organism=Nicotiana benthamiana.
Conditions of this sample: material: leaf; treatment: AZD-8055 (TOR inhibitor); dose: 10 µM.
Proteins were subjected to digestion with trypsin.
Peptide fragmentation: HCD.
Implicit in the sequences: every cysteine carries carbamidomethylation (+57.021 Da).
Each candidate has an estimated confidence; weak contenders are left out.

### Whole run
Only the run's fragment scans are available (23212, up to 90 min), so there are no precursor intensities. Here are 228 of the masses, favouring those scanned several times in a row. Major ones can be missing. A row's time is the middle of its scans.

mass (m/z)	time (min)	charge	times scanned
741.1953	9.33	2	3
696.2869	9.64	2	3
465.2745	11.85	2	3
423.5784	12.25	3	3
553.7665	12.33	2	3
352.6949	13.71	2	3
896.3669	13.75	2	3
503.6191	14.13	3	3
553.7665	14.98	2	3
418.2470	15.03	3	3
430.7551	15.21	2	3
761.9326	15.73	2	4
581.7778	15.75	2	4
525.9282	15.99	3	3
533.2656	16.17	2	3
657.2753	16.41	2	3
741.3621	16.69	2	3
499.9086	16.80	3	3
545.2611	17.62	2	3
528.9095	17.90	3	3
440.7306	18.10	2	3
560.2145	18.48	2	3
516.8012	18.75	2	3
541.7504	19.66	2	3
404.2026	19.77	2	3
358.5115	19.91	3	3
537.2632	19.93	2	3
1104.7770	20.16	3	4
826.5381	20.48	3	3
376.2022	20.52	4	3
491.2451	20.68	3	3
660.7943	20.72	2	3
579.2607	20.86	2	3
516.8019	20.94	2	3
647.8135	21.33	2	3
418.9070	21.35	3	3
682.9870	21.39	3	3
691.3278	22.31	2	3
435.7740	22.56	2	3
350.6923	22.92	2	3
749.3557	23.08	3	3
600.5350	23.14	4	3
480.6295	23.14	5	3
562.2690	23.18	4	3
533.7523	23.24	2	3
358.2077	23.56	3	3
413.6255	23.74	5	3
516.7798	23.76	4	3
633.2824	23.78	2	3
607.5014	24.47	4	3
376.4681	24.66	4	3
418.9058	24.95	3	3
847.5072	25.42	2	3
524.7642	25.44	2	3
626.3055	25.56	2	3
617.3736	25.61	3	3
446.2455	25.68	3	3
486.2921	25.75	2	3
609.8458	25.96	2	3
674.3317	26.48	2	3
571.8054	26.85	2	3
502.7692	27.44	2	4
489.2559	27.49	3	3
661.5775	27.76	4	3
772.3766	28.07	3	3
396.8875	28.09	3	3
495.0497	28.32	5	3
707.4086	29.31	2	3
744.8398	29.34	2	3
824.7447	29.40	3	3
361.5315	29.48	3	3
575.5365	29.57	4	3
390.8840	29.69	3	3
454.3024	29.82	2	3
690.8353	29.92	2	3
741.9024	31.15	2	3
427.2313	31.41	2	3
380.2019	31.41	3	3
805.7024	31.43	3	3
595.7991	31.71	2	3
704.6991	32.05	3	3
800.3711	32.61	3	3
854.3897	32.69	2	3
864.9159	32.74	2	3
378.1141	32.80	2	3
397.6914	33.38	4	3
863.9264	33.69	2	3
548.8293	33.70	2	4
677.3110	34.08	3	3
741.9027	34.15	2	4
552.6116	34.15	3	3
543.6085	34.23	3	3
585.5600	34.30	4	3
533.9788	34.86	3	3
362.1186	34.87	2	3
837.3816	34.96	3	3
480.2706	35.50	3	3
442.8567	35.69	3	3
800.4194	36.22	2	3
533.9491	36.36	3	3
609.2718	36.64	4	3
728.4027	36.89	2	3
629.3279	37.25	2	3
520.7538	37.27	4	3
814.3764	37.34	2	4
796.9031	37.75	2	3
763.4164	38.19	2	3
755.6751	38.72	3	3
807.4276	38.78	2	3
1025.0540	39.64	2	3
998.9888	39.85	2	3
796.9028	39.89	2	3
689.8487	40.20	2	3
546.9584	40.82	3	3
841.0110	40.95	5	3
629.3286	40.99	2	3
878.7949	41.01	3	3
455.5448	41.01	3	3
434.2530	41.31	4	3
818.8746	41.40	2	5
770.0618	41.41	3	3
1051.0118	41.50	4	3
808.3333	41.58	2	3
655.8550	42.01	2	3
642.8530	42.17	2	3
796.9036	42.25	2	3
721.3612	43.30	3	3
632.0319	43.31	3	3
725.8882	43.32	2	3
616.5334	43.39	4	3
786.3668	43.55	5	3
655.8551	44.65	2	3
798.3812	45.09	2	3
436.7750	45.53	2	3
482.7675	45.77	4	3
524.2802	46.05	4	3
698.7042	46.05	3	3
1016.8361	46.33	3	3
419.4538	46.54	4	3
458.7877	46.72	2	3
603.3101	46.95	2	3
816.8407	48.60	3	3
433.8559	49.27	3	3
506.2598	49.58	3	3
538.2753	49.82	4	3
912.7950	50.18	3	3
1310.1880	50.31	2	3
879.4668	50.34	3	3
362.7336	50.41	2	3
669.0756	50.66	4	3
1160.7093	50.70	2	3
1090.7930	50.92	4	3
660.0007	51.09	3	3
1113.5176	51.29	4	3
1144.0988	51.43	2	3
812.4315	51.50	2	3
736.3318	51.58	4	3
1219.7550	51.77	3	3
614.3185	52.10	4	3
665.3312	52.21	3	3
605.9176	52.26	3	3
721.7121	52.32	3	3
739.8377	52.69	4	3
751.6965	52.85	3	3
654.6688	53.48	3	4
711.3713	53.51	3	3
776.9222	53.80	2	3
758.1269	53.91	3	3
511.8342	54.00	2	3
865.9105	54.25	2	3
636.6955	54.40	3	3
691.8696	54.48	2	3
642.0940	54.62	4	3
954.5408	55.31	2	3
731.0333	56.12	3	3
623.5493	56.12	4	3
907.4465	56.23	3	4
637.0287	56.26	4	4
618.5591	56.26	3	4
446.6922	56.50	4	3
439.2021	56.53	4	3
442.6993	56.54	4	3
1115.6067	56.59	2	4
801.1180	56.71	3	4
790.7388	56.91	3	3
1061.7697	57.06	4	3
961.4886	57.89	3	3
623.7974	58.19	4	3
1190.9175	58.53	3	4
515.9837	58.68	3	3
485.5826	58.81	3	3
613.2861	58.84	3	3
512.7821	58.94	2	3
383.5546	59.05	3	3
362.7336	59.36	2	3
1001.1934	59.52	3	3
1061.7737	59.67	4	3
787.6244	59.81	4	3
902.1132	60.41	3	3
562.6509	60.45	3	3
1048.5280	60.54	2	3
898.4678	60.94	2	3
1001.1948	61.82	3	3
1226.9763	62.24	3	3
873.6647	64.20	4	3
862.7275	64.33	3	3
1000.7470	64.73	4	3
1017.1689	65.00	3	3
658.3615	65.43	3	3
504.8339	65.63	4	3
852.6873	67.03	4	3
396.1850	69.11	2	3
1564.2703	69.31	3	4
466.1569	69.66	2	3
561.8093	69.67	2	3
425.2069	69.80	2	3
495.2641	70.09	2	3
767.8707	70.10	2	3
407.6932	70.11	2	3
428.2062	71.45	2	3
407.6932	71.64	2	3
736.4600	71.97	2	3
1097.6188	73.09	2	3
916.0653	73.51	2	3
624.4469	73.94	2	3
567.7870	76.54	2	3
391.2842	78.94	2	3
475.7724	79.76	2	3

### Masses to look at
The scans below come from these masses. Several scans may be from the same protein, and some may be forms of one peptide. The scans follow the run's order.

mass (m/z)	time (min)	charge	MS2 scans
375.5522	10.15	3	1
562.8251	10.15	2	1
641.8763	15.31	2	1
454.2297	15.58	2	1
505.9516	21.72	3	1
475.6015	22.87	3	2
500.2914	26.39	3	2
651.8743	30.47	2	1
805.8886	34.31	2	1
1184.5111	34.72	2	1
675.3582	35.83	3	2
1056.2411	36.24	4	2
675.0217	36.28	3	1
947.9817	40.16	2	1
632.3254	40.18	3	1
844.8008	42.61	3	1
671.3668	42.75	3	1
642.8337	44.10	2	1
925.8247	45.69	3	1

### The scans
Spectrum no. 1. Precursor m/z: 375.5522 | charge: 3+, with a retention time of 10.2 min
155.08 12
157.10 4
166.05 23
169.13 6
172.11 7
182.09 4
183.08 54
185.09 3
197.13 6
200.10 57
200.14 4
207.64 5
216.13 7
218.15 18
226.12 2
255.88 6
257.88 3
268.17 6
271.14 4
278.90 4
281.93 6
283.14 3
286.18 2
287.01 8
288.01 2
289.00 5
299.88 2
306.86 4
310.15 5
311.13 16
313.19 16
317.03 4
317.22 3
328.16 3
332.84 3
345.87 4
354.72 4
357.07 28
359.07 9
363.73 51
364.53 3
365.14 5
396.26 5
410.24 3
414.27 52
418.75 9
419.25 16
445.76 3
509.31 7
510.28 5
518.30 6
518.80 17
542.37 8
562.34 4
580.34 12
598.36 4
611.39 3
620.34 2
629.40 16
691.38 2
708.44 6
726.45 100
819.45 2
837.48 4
Peptide call: unknown

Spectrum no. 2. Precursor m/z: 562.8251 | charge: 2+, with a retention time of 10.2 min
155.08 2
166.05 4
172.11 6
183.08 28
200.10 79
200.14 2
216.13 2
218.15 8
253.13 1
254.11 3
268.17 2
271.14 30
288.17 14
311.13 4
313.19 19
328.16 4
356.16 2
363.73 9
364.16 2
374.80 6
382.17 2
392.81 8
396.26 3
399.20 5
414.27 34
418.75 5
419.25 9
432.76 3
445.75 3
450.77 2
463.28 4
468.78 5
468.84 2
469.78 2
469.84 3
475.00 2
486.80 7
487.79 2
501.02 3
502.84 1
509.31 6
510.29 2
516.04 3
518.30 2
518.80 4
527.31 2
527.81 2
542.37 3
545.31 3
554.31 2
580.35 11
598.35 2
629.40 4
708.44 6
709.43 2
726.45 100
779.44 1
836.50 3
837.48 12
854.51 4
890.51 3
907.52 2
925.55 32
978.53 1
Peptide call: AQAQP(+15.99)AKPVAK
Confidence: 0.55
Protein: Plasminogen activator inhibitor 1 RNA-binding protein-like (LOC104217876, A0A1U7VJK4, Nicotiana sylvestris), if the peptide is right
Interpreted peaks: 172.11 -> a(2), 183.08 -> b(2)-NH3, 200.10 -> b(2), 200.14 -> y(2)-H2O, 218.15 -> y(2), 253.13 -> b(3)-H2O, 254.11 -> b(3)-NH3, 268.17 -> internal PVA, 271.14 -> b(3), 313.19 -> internal P(+15.99)AK, 328.16 -> internal QAQ, 363.73 -> y(7)++, 382.17 -> b(4)-NH3, 396.26 -> y(4)-H2O, 399.20 -> b(4), 414.27 -> y(4), 419.25 -> y(8)-NH3++, 463.28 -> y(9)++, 509.31 -> internal P(+15.99)AKPV, 518.80 -> y(10)-NH3++, 527.31 -> y(10)++, 527.81 -> y(10)++ iso1, 542.37 -> y(5), 554.31 -> precursor-NH3++, 580.35 -> internal P(+15.99)AKPVA, 726.45 -> y(7), 837.48 -> y(8)-NH3, 854.51 -> y(8), 925.55 -> y(9), 978.53 -> b(10)

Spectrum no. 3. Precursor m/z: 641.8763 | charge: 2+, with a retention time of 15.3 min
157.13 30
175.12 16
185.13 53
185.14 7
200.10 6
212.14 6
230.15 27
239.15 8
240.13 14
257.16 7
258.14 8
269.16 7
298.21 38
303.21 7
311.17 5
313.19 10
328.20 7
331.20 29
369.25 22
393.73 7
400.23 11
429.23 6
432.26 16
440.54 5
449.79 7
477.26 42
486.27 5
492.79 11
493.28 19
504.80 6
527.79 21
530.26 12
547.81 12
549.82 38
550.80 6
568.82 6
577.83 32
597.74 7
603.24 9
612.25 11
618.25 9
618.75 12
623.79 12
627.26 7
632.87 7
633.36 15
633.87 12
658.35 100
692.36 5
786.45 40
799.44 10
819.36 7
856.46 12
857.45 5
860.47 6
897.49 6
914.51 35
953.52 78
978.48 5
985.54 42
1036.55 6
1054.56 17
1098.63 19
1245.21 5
Peptide call: ALLAQKPEERK
Confidence: 0.99
Protein: Plasminogen activator inhibitor 1 RNA-binding protein-like (LOC104217876, A0A1U7VJK4, Nicotiana sylvestris)
Interpreted peaks: 157.13 -> a(2), 185.13 -> b(2), 200.10 -> internal AQ, 257.16 -> internal QK, 298.21 -> b(3), 303.21 -> y(2), 313.19 -> internal LAQ, 328.20 -> internal AQK, 369.25 -> b(4), 393.73 -> y(6)++, 432.26 -> y(3), 493.28 -> y(8)++, 549.82 -> y(9)++, 568.82 -> b(10)++, 632.87 -> precursor-H2O++, 658.35 -> y(5), 786.45 -> y(6), 914.51 -> y(7), 985.54 -> y(8), 1098.63 -> y(9)

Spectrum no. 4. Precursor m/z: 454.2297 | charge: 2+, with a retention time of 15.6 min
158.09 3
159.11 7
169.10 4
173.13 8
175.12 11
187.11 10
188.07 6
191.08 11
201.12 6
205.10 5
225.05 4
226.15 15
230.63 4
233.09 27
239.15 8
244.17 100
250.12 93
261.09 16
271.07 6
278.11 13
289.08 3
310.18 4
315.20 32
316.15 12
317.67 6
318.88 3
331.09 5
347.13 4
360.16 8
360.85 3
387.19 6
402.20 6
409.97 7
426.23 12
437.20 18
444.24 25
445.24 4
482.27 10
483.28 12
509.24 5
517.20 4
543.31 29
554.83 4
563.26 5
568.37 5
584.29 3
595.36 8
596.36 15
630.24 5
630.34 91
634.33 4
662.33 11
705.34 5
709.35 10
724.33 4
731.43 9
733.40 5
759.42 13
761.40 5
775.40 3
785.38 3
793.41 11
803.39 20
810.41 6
Peptide call: NYSVEAPK
Confidence: 0.99
Protein: Plasminogen activator inhibitor 1 RNA-binding protein-like (LOC104217876, A0A1U7VJK4, Nicotiana sylvestris)
Interpreted peaks: 159.11 -> internal SV-CO, 169.10 -> internal AP, 187.11 -> internal SV, 226.15 -> y(2)-H2O, 244.17 -> y(2), 250.12 -> a(2), 261.09 -> b(2)-NH3, 278.11 -> b(2), 315.20 -> y(3), 316.15 -> internal SVE, 347.13 -> b(3)-H2O, 387.19 -> internal SVEA, 426.23 -> y(4)-H2O, 444.24 -> y(4), 543.31 -> y(5), 630.34 -> y(6), 775.40 -> y(7)-H2O, 793.41 -> y(7)

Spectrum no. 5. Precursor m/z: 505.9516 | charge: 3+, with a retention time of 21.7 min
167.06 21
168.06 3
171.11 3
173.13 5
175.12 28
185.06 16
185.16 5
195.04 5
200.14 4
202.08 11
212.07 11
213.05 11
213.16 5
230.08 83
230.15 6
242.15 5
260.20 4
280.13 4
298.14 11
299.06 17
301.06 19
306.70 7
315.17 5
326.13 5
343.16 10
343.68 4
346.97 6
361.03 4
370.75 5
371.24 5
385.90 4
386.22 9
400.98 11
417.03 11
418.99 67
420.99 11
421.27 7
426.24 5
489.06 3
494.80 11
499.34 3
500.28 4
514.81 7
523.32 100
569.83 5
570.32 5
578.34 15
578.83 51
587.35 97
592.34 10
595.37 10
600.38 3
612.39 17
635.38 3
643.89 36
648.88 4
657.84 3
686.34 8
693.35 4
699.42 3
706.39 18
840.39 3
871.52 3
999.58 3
Peptide call: DNIQGFTKPAIRR
Confidence: 0.75
Interpreted peaks: 175.12 -> y(1), 202.08 -> a(2), 212.07 -> b(2)-H2O, 213.05 -> b(2)-NH3, 230.08 -> b(2), 230.15 -> internal TK, 242.15 -> internal IQ, 306.70 -> y(5)++, 315.17 -> a(3), 326.13 -> b(3)-NH3, 343.16 -> b(3), 370.75 -> y(6)++, 421.27 -> y(7)++, 494.80 -> y(8)++, 500.28 -> precursor-NH3+++, 514.81 -> y(9)-NH3++, 523.32 -> y(9)++, 578.34 -> y(10)-H2O++, 578.83 -> y(10)-NH3++, 587.35 -> y(10)++, 595.37 -> y(5)-NH3, 612.39 -> y(5), 635.38 -> y(11)-NH3++, 643.89 -> y(11)++

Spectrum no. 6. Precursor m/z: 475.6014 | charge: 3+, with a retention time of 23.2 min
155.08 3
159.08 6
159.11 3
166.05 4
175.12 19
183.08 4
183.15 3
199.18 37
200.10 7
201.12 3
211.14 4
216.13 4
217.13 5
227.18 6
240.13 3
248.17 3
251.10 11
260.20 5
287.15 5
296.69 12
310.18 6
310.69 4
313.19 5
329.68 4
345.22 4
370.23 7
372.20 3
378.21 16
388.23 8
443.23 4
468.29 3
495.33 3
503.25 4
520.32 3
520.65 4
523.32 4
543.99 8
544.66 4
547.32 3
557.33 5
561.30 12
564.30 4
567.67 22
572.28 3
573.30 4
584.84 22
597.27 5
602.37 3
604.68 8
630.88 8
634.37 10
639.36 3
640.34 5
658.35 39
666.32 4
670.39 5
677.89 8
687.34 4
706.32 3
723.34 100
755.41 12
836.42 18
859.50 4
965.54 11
Peptide call: FPSKPLPPSEAVR
Confidence: 0.99
Protein: Plasminogen activator inhibitor 1 RNA-binding protein-like (LOC104217876, A0A1U7VJK4, Nicotiana sylvestris)
Interpreted peaks: 175.12 -> y(1), 217.13 -> a(2), 313.19 -> internal PSK, 329.68 -> y(6)++, 345.22 -> y(3), 378.21 -> y(7)++, 443.23 -> b(4)-NH3, 523.32 -> internal PSKPL, 547.32 -> y(10)++, 561.30 -> y(5), 639.36 -> y(12)++, 640.34 -> y(6)-H2O, 658.35 -> y(6), 670.39 -> b(6), 755.41 -> y(7), 965.54 -> y(9)

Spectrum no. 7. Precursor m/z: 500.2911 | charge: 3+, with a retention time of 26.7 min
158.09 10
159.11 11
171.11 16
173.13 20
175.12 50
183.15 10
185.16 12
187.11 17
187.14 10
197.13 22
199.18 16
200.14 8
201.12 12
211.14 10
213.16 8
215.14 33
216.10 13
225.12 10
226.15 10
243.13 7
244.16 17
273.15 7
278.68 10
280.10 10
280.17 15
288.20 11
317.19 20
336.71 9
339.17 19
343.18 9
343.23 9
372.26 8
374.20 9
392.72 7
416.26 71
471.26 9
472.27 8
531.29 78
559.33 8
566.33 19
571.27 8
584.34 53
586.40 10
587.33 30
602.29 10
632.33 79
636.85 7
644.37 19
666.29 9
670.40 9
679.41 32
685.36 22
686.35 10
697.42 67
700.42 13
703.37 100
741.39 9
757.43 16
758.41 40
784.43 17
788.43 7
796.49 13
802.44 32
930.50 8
Peptide call: SGKTPILVATDVAAR
Confidence: 0.99
Protein: RNA helicase (LOC104217693, A0A1U7VMW2, Nicotiana sylvestris)
Interpreted peaks: 158.09 -> y(1)-NH3, 171.11 -> internal VA, 175.12 -> y(1), 183.15 -> internal PI-CO, 185.16 -> internal LV-CO, 211.14 -> internal PI, 213.16 -> internal LV, 273.15 -> b(3), 317.19 -> y(3), 343.18 -> y(7)-H2O++, 374.20 -> b(4), 392.72 -> y(8)-H2O++, 416.26 -> y(4), 471.26 -> b(5), 531.29 -> y(5), 566.33 -> b(6)-H2O, 584.34 -> b(6), 632.33 -> y(6), 679.41 -> b(7)-H2O, 685.36 -> y(7)-H2O, 686.35 -> y(7)-NH3, 697.42 -> b(7), 703.37 -> y(7), 784.43 -> y(8)-H2O, 796.49 -> b(8), 802.44 -> y(8)

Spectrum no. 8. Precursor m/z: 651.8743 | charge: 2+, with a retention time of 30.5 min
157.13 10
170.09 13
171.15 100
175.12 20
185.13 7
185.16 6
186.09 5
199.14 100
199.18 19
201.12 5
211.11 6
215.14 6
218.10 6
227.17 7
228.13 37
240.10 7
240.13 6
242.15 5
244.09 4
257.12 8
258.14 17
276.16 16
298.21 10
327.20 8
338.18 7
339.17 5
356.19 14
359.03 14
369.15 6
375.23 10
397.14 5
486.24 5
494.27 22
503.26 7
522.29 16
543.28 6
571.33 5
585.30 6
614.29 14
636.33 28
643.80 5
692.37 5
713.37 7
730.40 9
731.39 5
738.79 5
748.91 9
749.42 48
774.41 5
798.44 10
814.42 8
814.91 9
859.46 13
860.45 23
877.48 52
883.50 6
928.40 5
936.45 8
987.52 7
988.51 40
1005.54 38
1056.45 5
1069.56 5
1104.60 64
Peptide call: VVVQQLNFVEK
Confidence: 0.99
Protein: Protein OSB2, chloroplastic-like (LOC104221540, A0A1U7VWZ0, Nicotiana sylvestris)
Interpreted peaks: 171.15 -> a(2), 199.14 -> b(2), 228.13 -> internal VQ, 242.15 -> internal QL, 257.12 -> internal QQ, 258.14 -> y(2)-H2O, 276.16 -> y(2), 298.21 -> b(3), 327.20 -> internal VVQ, 356.19 -> internal VQQ, 375.23 -> y(3), 494.27 -> y(8)-H2O++, 503.26 -> internal QLNF, 522.29 -> y(4), 636.33 -> y(5), 749.42 -> y(6), 859.46 -> y(7)-H2O, 860.45 -> y(7)-NH3, 877.48 -> y(7), 987.52 -> y(8)-H2O, 988.51 -> y(8)-NH3, 1005.54 -> y(8), 1104.60 -> y(9)

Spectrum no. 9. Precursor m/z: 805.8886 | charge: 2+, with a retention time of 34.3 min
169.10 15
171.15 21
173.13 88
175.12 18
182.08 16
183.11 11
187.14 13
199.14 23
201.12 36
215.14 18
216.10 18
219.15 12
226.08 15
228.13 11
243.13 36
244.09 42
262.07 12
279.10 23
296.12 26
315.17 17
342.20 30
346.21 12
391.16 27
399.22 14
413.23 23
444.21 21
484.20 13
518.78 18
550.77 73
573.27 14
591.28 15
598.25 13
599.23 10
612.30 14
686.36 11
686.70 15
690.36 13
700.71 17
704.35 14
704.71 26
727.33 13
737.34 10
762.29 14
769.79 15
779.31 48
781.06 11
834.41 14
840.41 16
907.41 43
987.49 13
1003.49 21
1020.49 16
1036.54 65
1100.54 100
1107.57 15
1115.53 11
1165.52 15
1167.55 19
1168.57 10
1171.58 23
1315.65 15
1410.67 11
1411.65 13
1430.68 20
Peptide call: SINEFLKPAEGENY
Confidence: 0.99
Protein: Plasminogen activator inhibitor 1 RNA-binding protein-like (LOC104217876, A0A1U7VJK4, Nicotiana sylvestris)
Interpreted peaks: 173.13 -> a(2), 182.08 -> y(1), 183.11 -> b(2)-H2O, 201.12 -> b(2), 279.10 -> y(2)-NH3, 296.12 -> y(2), 315.17 -> b(3), 391.16 -> internal NEF, 444.21 -> b(4), 484.20 -> internal PAEGE, 573.27 -> b(5)-H2O, 591.28 -> b(5), 704.35 -> b(6), 762.29 -> y(7)-NH3, 779.31 -> y(7), 907.41 -> y(8), 1020.49 -> y(9), 1167.55 -> y(10), 1168.57 -> b(11)-H2O, 1315.65 -> b(12)

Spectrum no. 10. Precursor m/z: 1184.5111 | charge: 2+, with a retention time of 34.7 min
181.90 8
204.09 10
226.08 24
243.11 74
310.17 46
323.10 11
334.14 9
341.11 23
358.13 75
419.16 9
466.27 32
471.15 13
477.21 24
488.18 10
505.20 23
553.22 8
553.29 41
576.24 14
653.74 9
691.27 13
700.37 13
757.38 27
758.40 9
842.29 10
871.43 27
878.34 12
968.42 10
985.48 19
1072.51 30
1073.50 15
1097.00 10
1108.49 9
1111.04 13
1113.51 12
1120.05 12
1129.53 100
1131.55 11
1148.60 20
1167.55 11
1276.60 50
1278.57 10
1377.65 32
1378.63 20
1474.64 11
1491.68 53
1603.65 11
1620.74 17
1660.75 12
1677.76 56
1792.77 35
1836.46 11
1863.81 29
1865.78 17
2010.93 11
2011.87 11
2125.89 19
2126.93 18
Peptide call: NQDFADGENTFGSNNGFSGVYK
Confidence: 0.99
Protein: Plasminogen activator inhibitor 1 RNA-binding protein-like (LOC104217876, A0A1U7VJK4, Nicotiana sylvestris)
Interpreted peaks: 226.08 -> b(2)-NH3, 243.11 -> b(2), 310.17 -> y(2), 334.14 -> internal DFA, 341.11 -> b(3)-NH3, 358.13 -> b(3), 466.27 -> y(4), 477.21 -> a(4), 488.18 -> b(4)-NH3, 505.20 -> b(4), 553.29 -> y(5), 576.24 -> b(5), 691.27 -> b(6), 700.37 -> y(6), 757.38 -> y(7), 871.43 -> y(8), 985.48 -> y(9), 1072.51 -> y(10), 1129.53 -> y(11), 1276.60 -> y(12), 1377.65 -> y(13), 1474.64 -> y(14)-NH3, 1491.68 -> y(14), 1620.74 -> y(15), 1677.76 -> y(16), 1792.77 -> y(17), 1863.81 -> y(18), 2125.89 -> y(20)

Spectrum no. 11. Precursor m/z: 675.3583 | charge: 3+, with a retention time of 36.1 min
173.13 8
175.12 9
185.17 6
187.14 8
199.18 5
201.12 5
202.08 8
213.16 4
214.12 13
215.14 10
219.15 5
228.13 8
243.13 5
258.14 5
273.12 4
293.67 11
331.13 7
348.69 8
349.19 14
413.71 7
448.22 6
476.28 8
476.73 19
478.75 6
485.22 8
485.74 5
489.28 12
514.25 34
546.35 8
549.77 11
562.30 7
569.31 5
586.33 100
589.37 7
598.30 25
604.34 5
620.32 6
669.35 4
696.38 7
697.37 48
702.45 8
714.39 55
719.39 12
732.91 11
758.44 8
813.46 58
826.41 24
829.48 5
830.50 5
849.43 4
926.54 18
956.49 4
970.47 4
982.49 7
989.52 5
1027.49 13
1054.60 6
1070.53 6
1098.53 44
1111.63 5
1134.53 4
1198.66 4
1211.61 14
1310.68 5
Peptide call: VNLDKEFESMQLLSNKK with an M+1 precursor
Confidence: 0.75
Protein: Plasminogen activator inhibitor 1 RNA-binding protein-like (LOC104217876, A0A1U7VJK4, Nicotiana sylvestris), if the peptide is right
Interpreted peaks: 214.12 -> b(2), 476.28 -> y(4), 589.37 -> y(5), 669.35 -> precursor-NH3+++, 702.45 -> y(6), 830.50 -> y(7)

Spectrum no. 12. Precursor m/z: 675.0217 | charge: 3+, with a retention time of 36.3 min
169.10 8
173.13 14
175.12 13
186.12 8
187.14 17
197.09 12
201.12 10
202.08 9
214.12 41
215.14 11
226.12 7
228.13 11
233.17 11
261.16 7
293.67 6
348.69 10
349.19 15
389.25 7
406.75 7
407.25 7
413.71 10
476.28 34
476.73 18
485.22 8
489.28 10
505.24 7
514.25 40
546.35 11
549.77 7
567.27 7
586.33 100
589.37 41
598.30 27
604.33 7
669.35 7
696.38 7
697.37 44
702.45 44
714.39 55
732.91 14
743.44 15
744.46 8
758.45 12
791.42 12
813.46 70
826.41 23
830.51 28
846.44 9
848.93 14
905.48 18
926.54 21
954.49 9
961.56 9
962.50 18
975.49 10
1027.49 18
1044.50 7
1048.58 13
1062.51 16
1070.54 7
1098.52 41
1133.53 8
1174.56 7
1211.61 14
Peptide call: VNLDKEFESMQLLSNKK
Confidence: 0.99
Protein: Plasminogen activator inhibitor 1 RNA-binding protein-like (LOC104217876, A0A1U7VJK4, Nicotiana sylvestris)
Interpreted peaks: 186.12 -> a(2), 197.09 -> b(2)-NH3, 214.12 -> b(2), 389.25 -> y(3), 406.75 -> y(7)-H2O++, 407.25 -> y(7)-NH3++, 476.28 -> y(4), 589.37 -> y(5), 669.35 -> precursor-NH3+++, 702.45 -> y(6), 791.42 -> y(13)++, 830.51 -> y(7), 846.44 -> b(7), 848.93 -> y(14)++, 905.48 -> y(15)++, 961.56 -> y(8), 962.50 -> y(16)++, 975.49 -> b(8), 1044.50 -> b(9)-H2O, 1048.58 -> y(9), 1062.51 -> b(9)

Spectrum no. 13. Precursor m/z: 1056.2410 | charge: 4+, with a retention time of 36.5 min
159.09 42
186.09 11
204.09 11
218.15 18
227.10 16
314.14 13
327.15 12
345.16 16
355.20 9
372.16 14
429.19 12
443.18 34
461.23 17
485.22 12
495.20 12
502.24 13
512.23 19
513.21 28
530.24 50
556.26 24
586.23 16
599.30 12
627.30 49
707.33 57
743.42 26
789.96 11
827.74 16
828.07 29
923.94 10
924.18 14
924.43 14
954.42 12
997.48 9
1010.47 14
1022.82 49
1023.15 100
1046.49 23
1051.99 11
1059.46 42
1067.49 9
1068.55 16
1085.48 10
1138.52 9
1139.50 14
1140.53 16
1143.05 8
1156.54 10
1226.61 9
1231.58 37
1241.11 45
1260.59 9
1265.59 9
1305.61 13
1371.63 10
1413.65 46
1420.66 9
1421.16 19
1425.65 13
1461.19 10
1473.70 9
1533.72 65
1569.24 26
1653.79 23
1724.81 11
Peptide call: ANWGTPTDEIAPETEEPVTEGEKIVDPEKPAGEEDAGDAK
Confidence: 0.90
Protein: Plasminogen activator inhibitor 1 RNA-binding protein-like (LOC104217876, A0A1U7VJK4, Nicotiana sylvestris)
Interpreted peaks: 159.09 -> imm W, 186.09 -> b(2), 218.15 -> y(2), 227.10 -> internal PE, 314.14 -> internal PTD, 327.15 -> internal WGT-H2O, 345.16 -> internal WGT, 355.20 -> internal PEK, 372.16 -> b(3), 429.19 -> b(4), 443.18 -> internal PTDE, 461.23 -> y(5), 502.24 -> a(5), 512.23 -> b(5)-H2O, 513.21 -> b(5)-NH3, 530.24 -> b(5), 556.26 -> internal PTDEI, 586.23 -> internal PETEE, 627.30 -> b(6), 707.33 -> y(14)++, 827.74 -> y(24)+++, 828.07 -> y(24)+++ iso1, 1022.82 -> y(29)+++, 1023.15 -> y(29)+++ iso1, 1046.49 -> y(30)+++, 1051.99 -> precursor-NH3++++, 1059.46 -> y(11), 1067.49 -> b(10)-H2O, 1085.48 -> b(10), 1138.52 -> b(11)-H2O, 1139.50 -> b(11)-NH3, 1143.05 -> y(22)++, 1156.54 -> b(11), 1231.58 -> y(35)+++, 1241.11 -> y(24)++, 1305.61 -> y(25)++, 1413.65 -> y(14), 1420.66 -> y(27)++, 1421.16 -> y(27)++ iso1, 1533.72 -> y(29)++, 1569.24 -> y(30)++

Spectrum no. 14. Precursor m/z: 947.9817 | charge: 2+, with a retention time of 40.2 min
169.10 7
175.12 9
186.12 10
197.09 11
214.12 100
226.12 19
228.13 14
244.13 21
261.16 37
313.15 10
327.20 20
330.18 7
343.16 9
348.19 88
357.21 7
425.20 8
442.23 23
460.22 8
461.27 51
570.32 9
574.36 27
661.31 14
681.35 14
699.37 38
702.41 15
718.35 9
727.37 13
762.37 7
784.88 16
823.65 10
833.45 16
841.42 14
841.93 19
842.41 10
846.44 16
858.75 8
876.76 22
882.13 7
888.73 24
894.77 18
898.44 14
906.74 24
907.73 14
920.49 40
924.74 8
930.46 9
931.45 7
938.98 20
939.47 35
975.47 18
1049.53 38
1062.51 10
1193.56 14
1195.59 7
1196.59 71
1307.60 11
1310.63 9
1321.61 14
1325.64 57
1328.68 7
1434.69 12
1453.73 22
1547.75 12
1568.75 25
Compared with scan 12, the neutral mass is about 128.09 Da lighter. Shared peaks include scan 12's b(2), b(7), b(8) and b(9). Shifted by that mass: scan 12's y(3) to 261.16 (y(2) here), y(4) to 348.19 (y(3) here), y(5) to 461.27 (y(4) here), y(6) to 574.36 (y(5) here), y(7) to 702.41 (y(6) here).
Peptide call: VNLDKEFESMQLLSNK
Confidence: 0.99
Protein: Plasminogen activator inhibitor 1 RNA-binding protein-like (LOC104217876, A0A1U7VJK4, Nicotiana sylvestris)
Interpreted peaks: 186.12 -> a(2), 197.09 -> b(2)-NH3, 214.12 -> b(2), 228.13 -> internal NL, 244.13 -> y(2)-NH3, 261.16 -> y(2), 327.20 -> b(3), 330.18 -> y(3)-H2O, 343.16 -> internal NLD, 348.19 -> y(3), 357.21 -> internal LDK, 425.20 -> b(4)-NH3, 442.23 -> b(4), 460.22 -> internal SMQL, 461.27 -> y(4), 570.32 -> b(5), 574.36 -> y(5), 661.31 -> b(11)++, 681.35 -> b(6)-H2O, 699.37 -> b(6), 702.41 -> y(6), 727.37 -> y(12)++, 784.88 -> y(13)++, 833.45 -> y(7), 841.42 -> y(14)++, 841.93 -> y(14)++ iso1, 846.44 -> b(7), 898.44 -> y(15)++, 920.49 -> y(8), 938.98 -> precursor-H2O++, 939.47 -> precursor-NH3++, 975.47 -> b(8), 1049.53 -> y(9), 1062.51 -> b(9), 1193.56 -> b(10), 1196.59 -> y(10), 1321.61 -> b(11), 1325.64 -> y(11), 1434.69 -> b(12), 1453.73 -> y(12), 1547.75 -> b(13), 1568.75 -> y(13)

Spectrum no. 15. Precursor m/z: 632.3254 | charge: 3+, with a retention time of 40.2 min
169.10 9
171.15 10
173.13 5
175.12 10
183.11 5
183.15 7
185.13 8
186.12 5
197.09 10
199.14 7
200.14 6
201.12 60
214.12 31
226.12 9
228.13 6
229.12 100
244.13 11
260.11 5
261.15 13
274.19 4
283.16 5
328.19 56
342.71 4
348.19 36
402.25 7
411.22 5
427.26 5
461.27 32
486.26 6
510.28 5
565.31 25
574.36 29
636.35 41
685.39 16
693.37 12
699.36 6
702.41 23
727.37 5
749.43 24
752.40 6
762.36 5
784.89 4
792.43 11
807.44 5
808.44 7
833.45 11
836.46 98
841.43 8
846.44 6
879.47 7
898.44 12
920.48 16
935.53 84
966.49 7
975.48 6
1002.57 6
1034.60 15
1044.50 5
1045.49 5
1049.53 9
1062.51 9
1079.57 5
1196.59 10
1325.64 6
Same neutral mass as scan 14, in a different charge state and at about the same time. The peaks in common include that scan's y(8), y(9), y(10), y(11), y(12)++, y(13)++, y(14)++ and y(15)++.
Peptide call: VNLDKEFESMQLLSNK
Confidence: 0.99
Protein: Plasminogen activator inhibitor 1 RNA-binding protein-like (LOC104217876, A0A1U7VJK4, Nicotiana sylvestris)
Interpreted peaks: 186.12 -> a(2), 197.09 -> b(2)-NH3, 214.12 -> b(2), 244.13 -> y(2)-NH3, 261.15 -> y(2), 342.71 -> y(6)-H2O++, 348.19 -> y(3), 461.27 -> y(4), 486.26 -> internal LDKE, 574.36 -> y(5), 685.39 -> y(6)-NH3, 699.36 -> b(6), 702.41 -> y(6), 727.37 -> y(12)++, 784.89 -> y(13)++, 833.45 -> y(7), 841.43 -> y(14)++, 846.44 -> b(7), 898.44 -> y(15)++, 920.48 -> y(8), 975.48 -> b(8), 1044.50 -> b(9)-H2O, 1049.53 -> y(9), 1062.51 -> b(9), 1196.59 -> y(10), 1325.64 -> y(11)

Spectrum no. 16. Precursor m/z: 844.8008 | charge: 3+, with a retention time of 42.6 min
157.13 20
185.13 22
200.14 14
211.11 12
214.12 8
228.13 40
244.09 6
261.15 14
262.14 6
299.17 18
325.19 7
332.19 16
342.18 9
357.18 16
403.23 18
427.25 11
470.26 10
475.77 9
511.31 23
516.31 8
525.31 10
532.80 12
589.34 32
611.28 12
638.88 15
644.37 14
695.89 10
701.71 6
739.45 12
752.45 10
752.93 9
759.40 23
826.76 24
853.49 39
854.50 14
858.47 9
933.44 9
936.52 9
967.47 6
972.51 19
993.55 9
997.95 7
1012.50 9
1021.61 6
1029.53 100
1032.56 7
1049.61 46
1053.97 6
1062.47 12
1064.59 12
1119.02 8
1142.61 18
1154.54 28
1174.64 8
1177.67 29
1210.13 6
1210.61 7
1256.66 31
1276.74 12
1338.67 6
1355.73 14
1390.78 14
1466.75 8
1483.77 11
Peptide call: IAGDLLRNPVQVNIGNVDQLAANK
Confidence: 0.99
Protein: RNA helicase (LOC104217693, A0A1U7VMW2, Nicotiana sylvestris)
Interpreted peaks: 157.13 -> a(2), 185.13 -> b(2), 200.14 -> internal VQ-CO, 214.12 -> internal VN, 228.13 -> internal VQ, 244.09 -> internal DQ, 261.15 -> y(2), 325.19 -> internal PVQ, 332.19 -> y(3), 342.18 -> internal QVN, 357.18 -> b(4), 403.23 -> y(4), 427.25 -> b(8)++, 470.26 -> b(5), 475.77 -> b(9)++, 516.31 -> y(5), 525.31 -> b(10)++, 589.34 -> b(11)++, 638.88 -> b(12)++, 644.37 -> y(6), 695.89 -> b(13)++, 739.45 -> b(7), 759.40 -> y(7), 853.49 -> b(8), 858.47 -> y(8), 972.51 -> y(9), 1012.50 -> y(10)-NH3, 1021.61 -> a(10), 1029.53 -> y(10), 1049.61 -> b(10), 1142.61 -> y(11), 1174.64 -> y(22)++, 1177.67 -> b(11), 1256.66 -> y(12), 1276.74 -> b(12), 1355.73 -> y(13), 1390.78 -> b(13), 1466.75 -> y(14)-NH3, 1483.77 -> y(14)

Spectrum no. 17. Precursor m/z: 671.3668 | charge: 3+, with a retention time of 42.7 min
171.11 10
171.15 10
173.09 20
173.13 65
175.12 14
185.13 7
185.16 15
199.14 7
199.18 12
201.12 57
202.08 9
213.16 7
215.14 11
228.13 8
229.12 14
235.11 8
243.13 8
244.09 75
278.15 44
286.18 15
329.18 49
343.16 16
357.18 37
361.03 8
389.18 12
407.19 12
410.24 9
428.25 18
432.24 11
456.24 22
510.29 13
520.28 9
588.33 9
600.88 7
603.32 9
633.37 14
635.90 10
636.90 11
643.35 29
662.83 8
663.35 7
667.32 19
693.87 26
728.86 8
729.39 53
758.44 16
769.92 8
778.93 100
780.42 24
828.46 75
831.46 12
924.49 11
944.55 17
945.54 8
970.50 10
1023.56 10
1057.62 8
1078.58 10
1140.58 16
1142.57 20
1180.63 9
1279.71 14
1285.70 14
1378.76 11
Peptide call: GADIVVATPGRLNDILEMK
Confidence: 0.99
Protein: RNA helicase (LOC104217693, A0A1U7VMW2, Nicotiana sylvestris)
Interpreted peaks: 171.11 -> internal VA, 171.15 -> internal VV-CO, 173.09 -> internal AT, 185.16 -> internal IV-CO, 199.14 -> internal VV, 201.12 -> internal DI-CO, 213.16 -> internal IV, 215.14 -> internal LE-CO, 228.13 -> internal LN, 229.12 -> internal DI, 243.13 -> internal LE, 244.09 -> b(3), 278.15 -> y(2), 329.18 -> a(4), 343.16 -> internal LND, 357.18 -> b(4), 389.18 -> y(3)-H2O, 407.19 -> y(3), 428.25 -> a(5), 456.24 -> b(5), 510.29 -> b(11)-H2O++, 520.28 -> y(4), 633.37 -> y(5), 643.35 -> y(11)++, 693.87 -> y(12)++, 729.39 -> y(13)++, 769.92 -> y(14)-H2O++, 778.93 -> y(14)++, 828.46 -> y(15)++, 924.49 -> b(18)-H2O++, 1285.70 -> y(11)

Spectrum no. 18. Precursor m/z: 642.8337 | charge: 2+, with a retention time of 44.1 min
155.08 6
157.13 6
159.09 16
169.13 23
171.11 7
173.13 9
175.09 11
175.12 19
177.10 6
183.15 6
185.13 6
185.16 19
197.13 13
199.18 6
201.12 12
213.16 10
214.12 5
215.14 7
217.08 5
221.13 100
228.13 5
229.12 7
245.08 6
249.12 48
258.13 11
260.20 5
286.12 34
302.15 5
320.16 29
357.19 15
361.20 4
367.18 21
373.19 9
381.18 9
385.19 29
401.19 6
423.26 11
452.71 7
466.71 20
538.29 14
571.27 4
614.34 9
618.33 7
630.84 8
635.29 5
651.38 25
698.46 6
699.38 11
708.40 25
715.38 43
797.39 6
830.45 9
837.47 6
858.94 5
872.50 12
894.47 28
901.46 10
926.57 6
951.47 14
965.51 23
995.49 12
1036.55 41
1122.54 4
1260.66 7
Peptide call: TFAAWGIDYLK
Confidence: 0.99
Protein: Alpha-galactosidase (LOC104232642, A0A1U7XCL5, Nicotiana sylvestris)
Interpreted peaks: 159.09 -> imm W, 171.11 -> internal GI, 201.12 -> internal ID-CO, 221.13 -> a(2), 229.12 -> internal ID, 249.12 -> b(2), 258.13 -> internal AW, 260.20 -> y(2), 302.15 -> b(3)-H2O, 320.16 -> b(3), 357.19 -> internal WGI, 373.19 -> b(4)-H2O, 423.26 -> y(3), 538.29 -> y(4), 708.40 -> y(6), 894.47 -> y(7), 965.51 -> y(8), 1036.55 -> y(9)

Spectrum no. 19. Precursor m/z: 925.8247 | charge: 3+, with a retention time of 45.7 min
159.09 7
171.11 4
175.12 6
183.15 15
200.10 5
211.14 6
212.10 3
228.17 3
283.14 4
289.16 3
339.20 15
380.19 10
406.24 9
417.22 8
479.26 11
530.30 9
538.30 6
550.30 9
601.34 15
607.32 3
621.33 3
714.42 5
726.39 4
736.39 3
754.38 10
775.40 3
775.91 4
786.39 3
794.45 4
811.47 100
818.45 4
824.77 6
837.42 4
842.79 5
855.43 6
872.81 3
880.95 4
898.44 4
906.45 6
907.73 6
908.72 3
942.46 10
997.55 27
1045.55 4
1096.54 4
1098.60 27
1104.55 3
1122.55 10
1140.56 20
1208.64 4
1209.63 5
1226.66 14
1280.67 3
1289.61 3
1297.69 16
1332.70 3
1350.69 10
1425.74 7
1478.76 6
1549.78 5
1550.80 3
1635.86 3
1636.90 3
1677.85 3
Peptide call: EIHVAGFTSPTPIQAQTWPIALQNR
Confidence: 0.99
Protein: RNA helicase (LOC104217693, A0A1U7VMW2, Nicotiana sylvestris)
Interpreted peaks: 159.09 -> imm W, 171.11 -> internal VA, 175.12 -> y(1), 183.15 -> internal PI-CO, 200.10 -> internal QA, 211.14 -> internal PI, 289.16 -> y(2), 339.20 -> internal PIQ, 380.19 -> b(3), 406.24 -> y(7)++, 417.22 -> y(3), 479.26 -> b(4), 530.30 -> y(4), 538.30 -> internal PIQAQ, 550.30 -> b(5), 601.34 -> y(5), 607.32 -> b(6), 714.42 -> y(6), 726.39 -> a(7), 754.38 -> b(7), 775.40 -> b(15)++, 775.91 -> b(15)++ iso1, 794.45 -> y(7)-NH3, 811.47 -> y(7), 818.45 -> y(14)++, 837.42 -> b(8)-H2O, 855.43 -> b(8), 880.95 -> b(17)-H2O++, 942.46 -> b(9), 997.55 -> y(8), 1098.60 -> y(9), 1122.55 -> b(11)-H2O, 1140.56 -> b(11), 1208.64 -> y(10)-H2O, 1209.63 -> y(10)-NH3, 1226.66 -> y(10), 1280.67 -> y(11)-NH3, 1297.69 -> y(11), 1332.70 -> b(13)-H2O, 1350.69 -> b(13), 1425.74 -> y(12), 1478.76 -> b(14), 1549.78 -> b(15), 1635.86 -> y(14), 1677.85 -> b(16)

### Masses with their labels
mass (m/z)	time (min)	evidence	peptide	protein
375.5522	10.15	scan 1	unlabelled	-
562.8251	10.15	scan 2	AQAQP(+15.99)AKPVAK (uncertain)	Plasminogen activator inhibitor 1 RNA-binding protein-like (A0A1U7VJK4), if the peptide is right
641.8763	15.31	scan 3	ALLAQKPEERK	Plasminogen activator inhibitor 1 RNA-binding protein-like (A0A1U7VJK4)
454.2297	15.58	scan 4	NYSVEAPK	Plasminogen activator inhibitor 1 RNA-binding protein-like (A0A1U7VJK4)
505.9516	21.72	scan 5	DNIQGFTKPAIRR (uncertain)	-
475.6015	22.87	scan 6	FPSKPLPPSEAVR	Plasminogen activator inhibitor 1 RNA-binding protein-like (A0A1U7VJK4)
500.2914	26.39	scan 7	SGKTPILVATDVAAR	RNA helicase (A0A1U7VMW2)
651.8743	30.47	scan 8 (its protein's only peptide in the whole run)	VVVQQLNFVEK	Protein OSB2, chloroplastic-like (A0A1U7VWZ0) (rests on one peptide)
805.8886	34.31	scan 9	SINEFLKPAEGENY	Plasminogen activator inhibitor 1 RNA-binding protein-like (A0A1U7VJK4)
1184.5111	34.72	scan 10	NQDFADGENTFGSNNGFSGVYK	Plasminogen activator inhibitor 1 RNA-binding protein-like (A0A1U7VJK4)
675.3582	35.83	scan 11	VNLDKEFESMQLLSNKK with an M+1 precursor (uncertain)	Plasminogen activator inhibitor 1 RNA-binding protein-like (A0A1U7VJK4), if the peptide is right
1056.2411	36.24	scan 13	ANWGTPTDEIAPETEEPVTEGEKIVDPEKPAGEEDAGDAK	Plasminogen activator inhibitor 1 RNA-binding protein-like (A0A1U7VJK4)
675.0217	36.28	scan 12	VNLDKEFESMQLLSNKK	Plasminogen activator inhibitor 1 RNA-binding protein-like (A0A1U7VJK4)
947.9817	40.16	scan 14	VNLDKEFESMQLLSNK	Plasminogen activator inhibitor 1 RNA-binding protein-like (A0A1U7VJK4)
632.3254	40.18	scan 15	VNLDKEFESMQLLSNK	Plasminogen activator inhibitor 1 RNA-binding protein-like (A0A1U7VJK4)
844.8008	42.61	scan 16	IAGDLLRNPVQVNIGNVDQLAANK	RNA helicase (A0A1U7VMW2)
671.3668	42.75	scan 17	GADIVVATPGRLNDILEMK	RNA helicase (A0A1U7VMW2)
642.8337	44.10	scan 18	TFAAWGIDYLK	Alpha-galactosidase (A0A1U7XCL5)
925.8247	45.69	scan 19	EIHVAGFTSPTPIQAQTWPIALQNR	RNA helicase (A0A1U7VMW2)

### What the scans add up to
- Scans 3, 4, 6, 9, 10, 12, 13, 14 and 15: 8 peptides of Plasminogen activator inhibitor 1 RNA-binding protein-like (LOC104217876, A0A1U7VJK4, Nicotiana sylvestris). These scans cover residues 51-63, 93-114, 182-221, 254-281, 309-322 and 349-356 of its 369 residues. Scans 2 and 11 may belong here too.
- Scans 7, 16, 17 and 19: 4 peptides of RNA helicase (LOC104217693, A0A1U7VMW2, Nicotiana sylvestris). These scans cover residues 501-525, 609-627, 681-704 and 779-793 of its 1114 residues.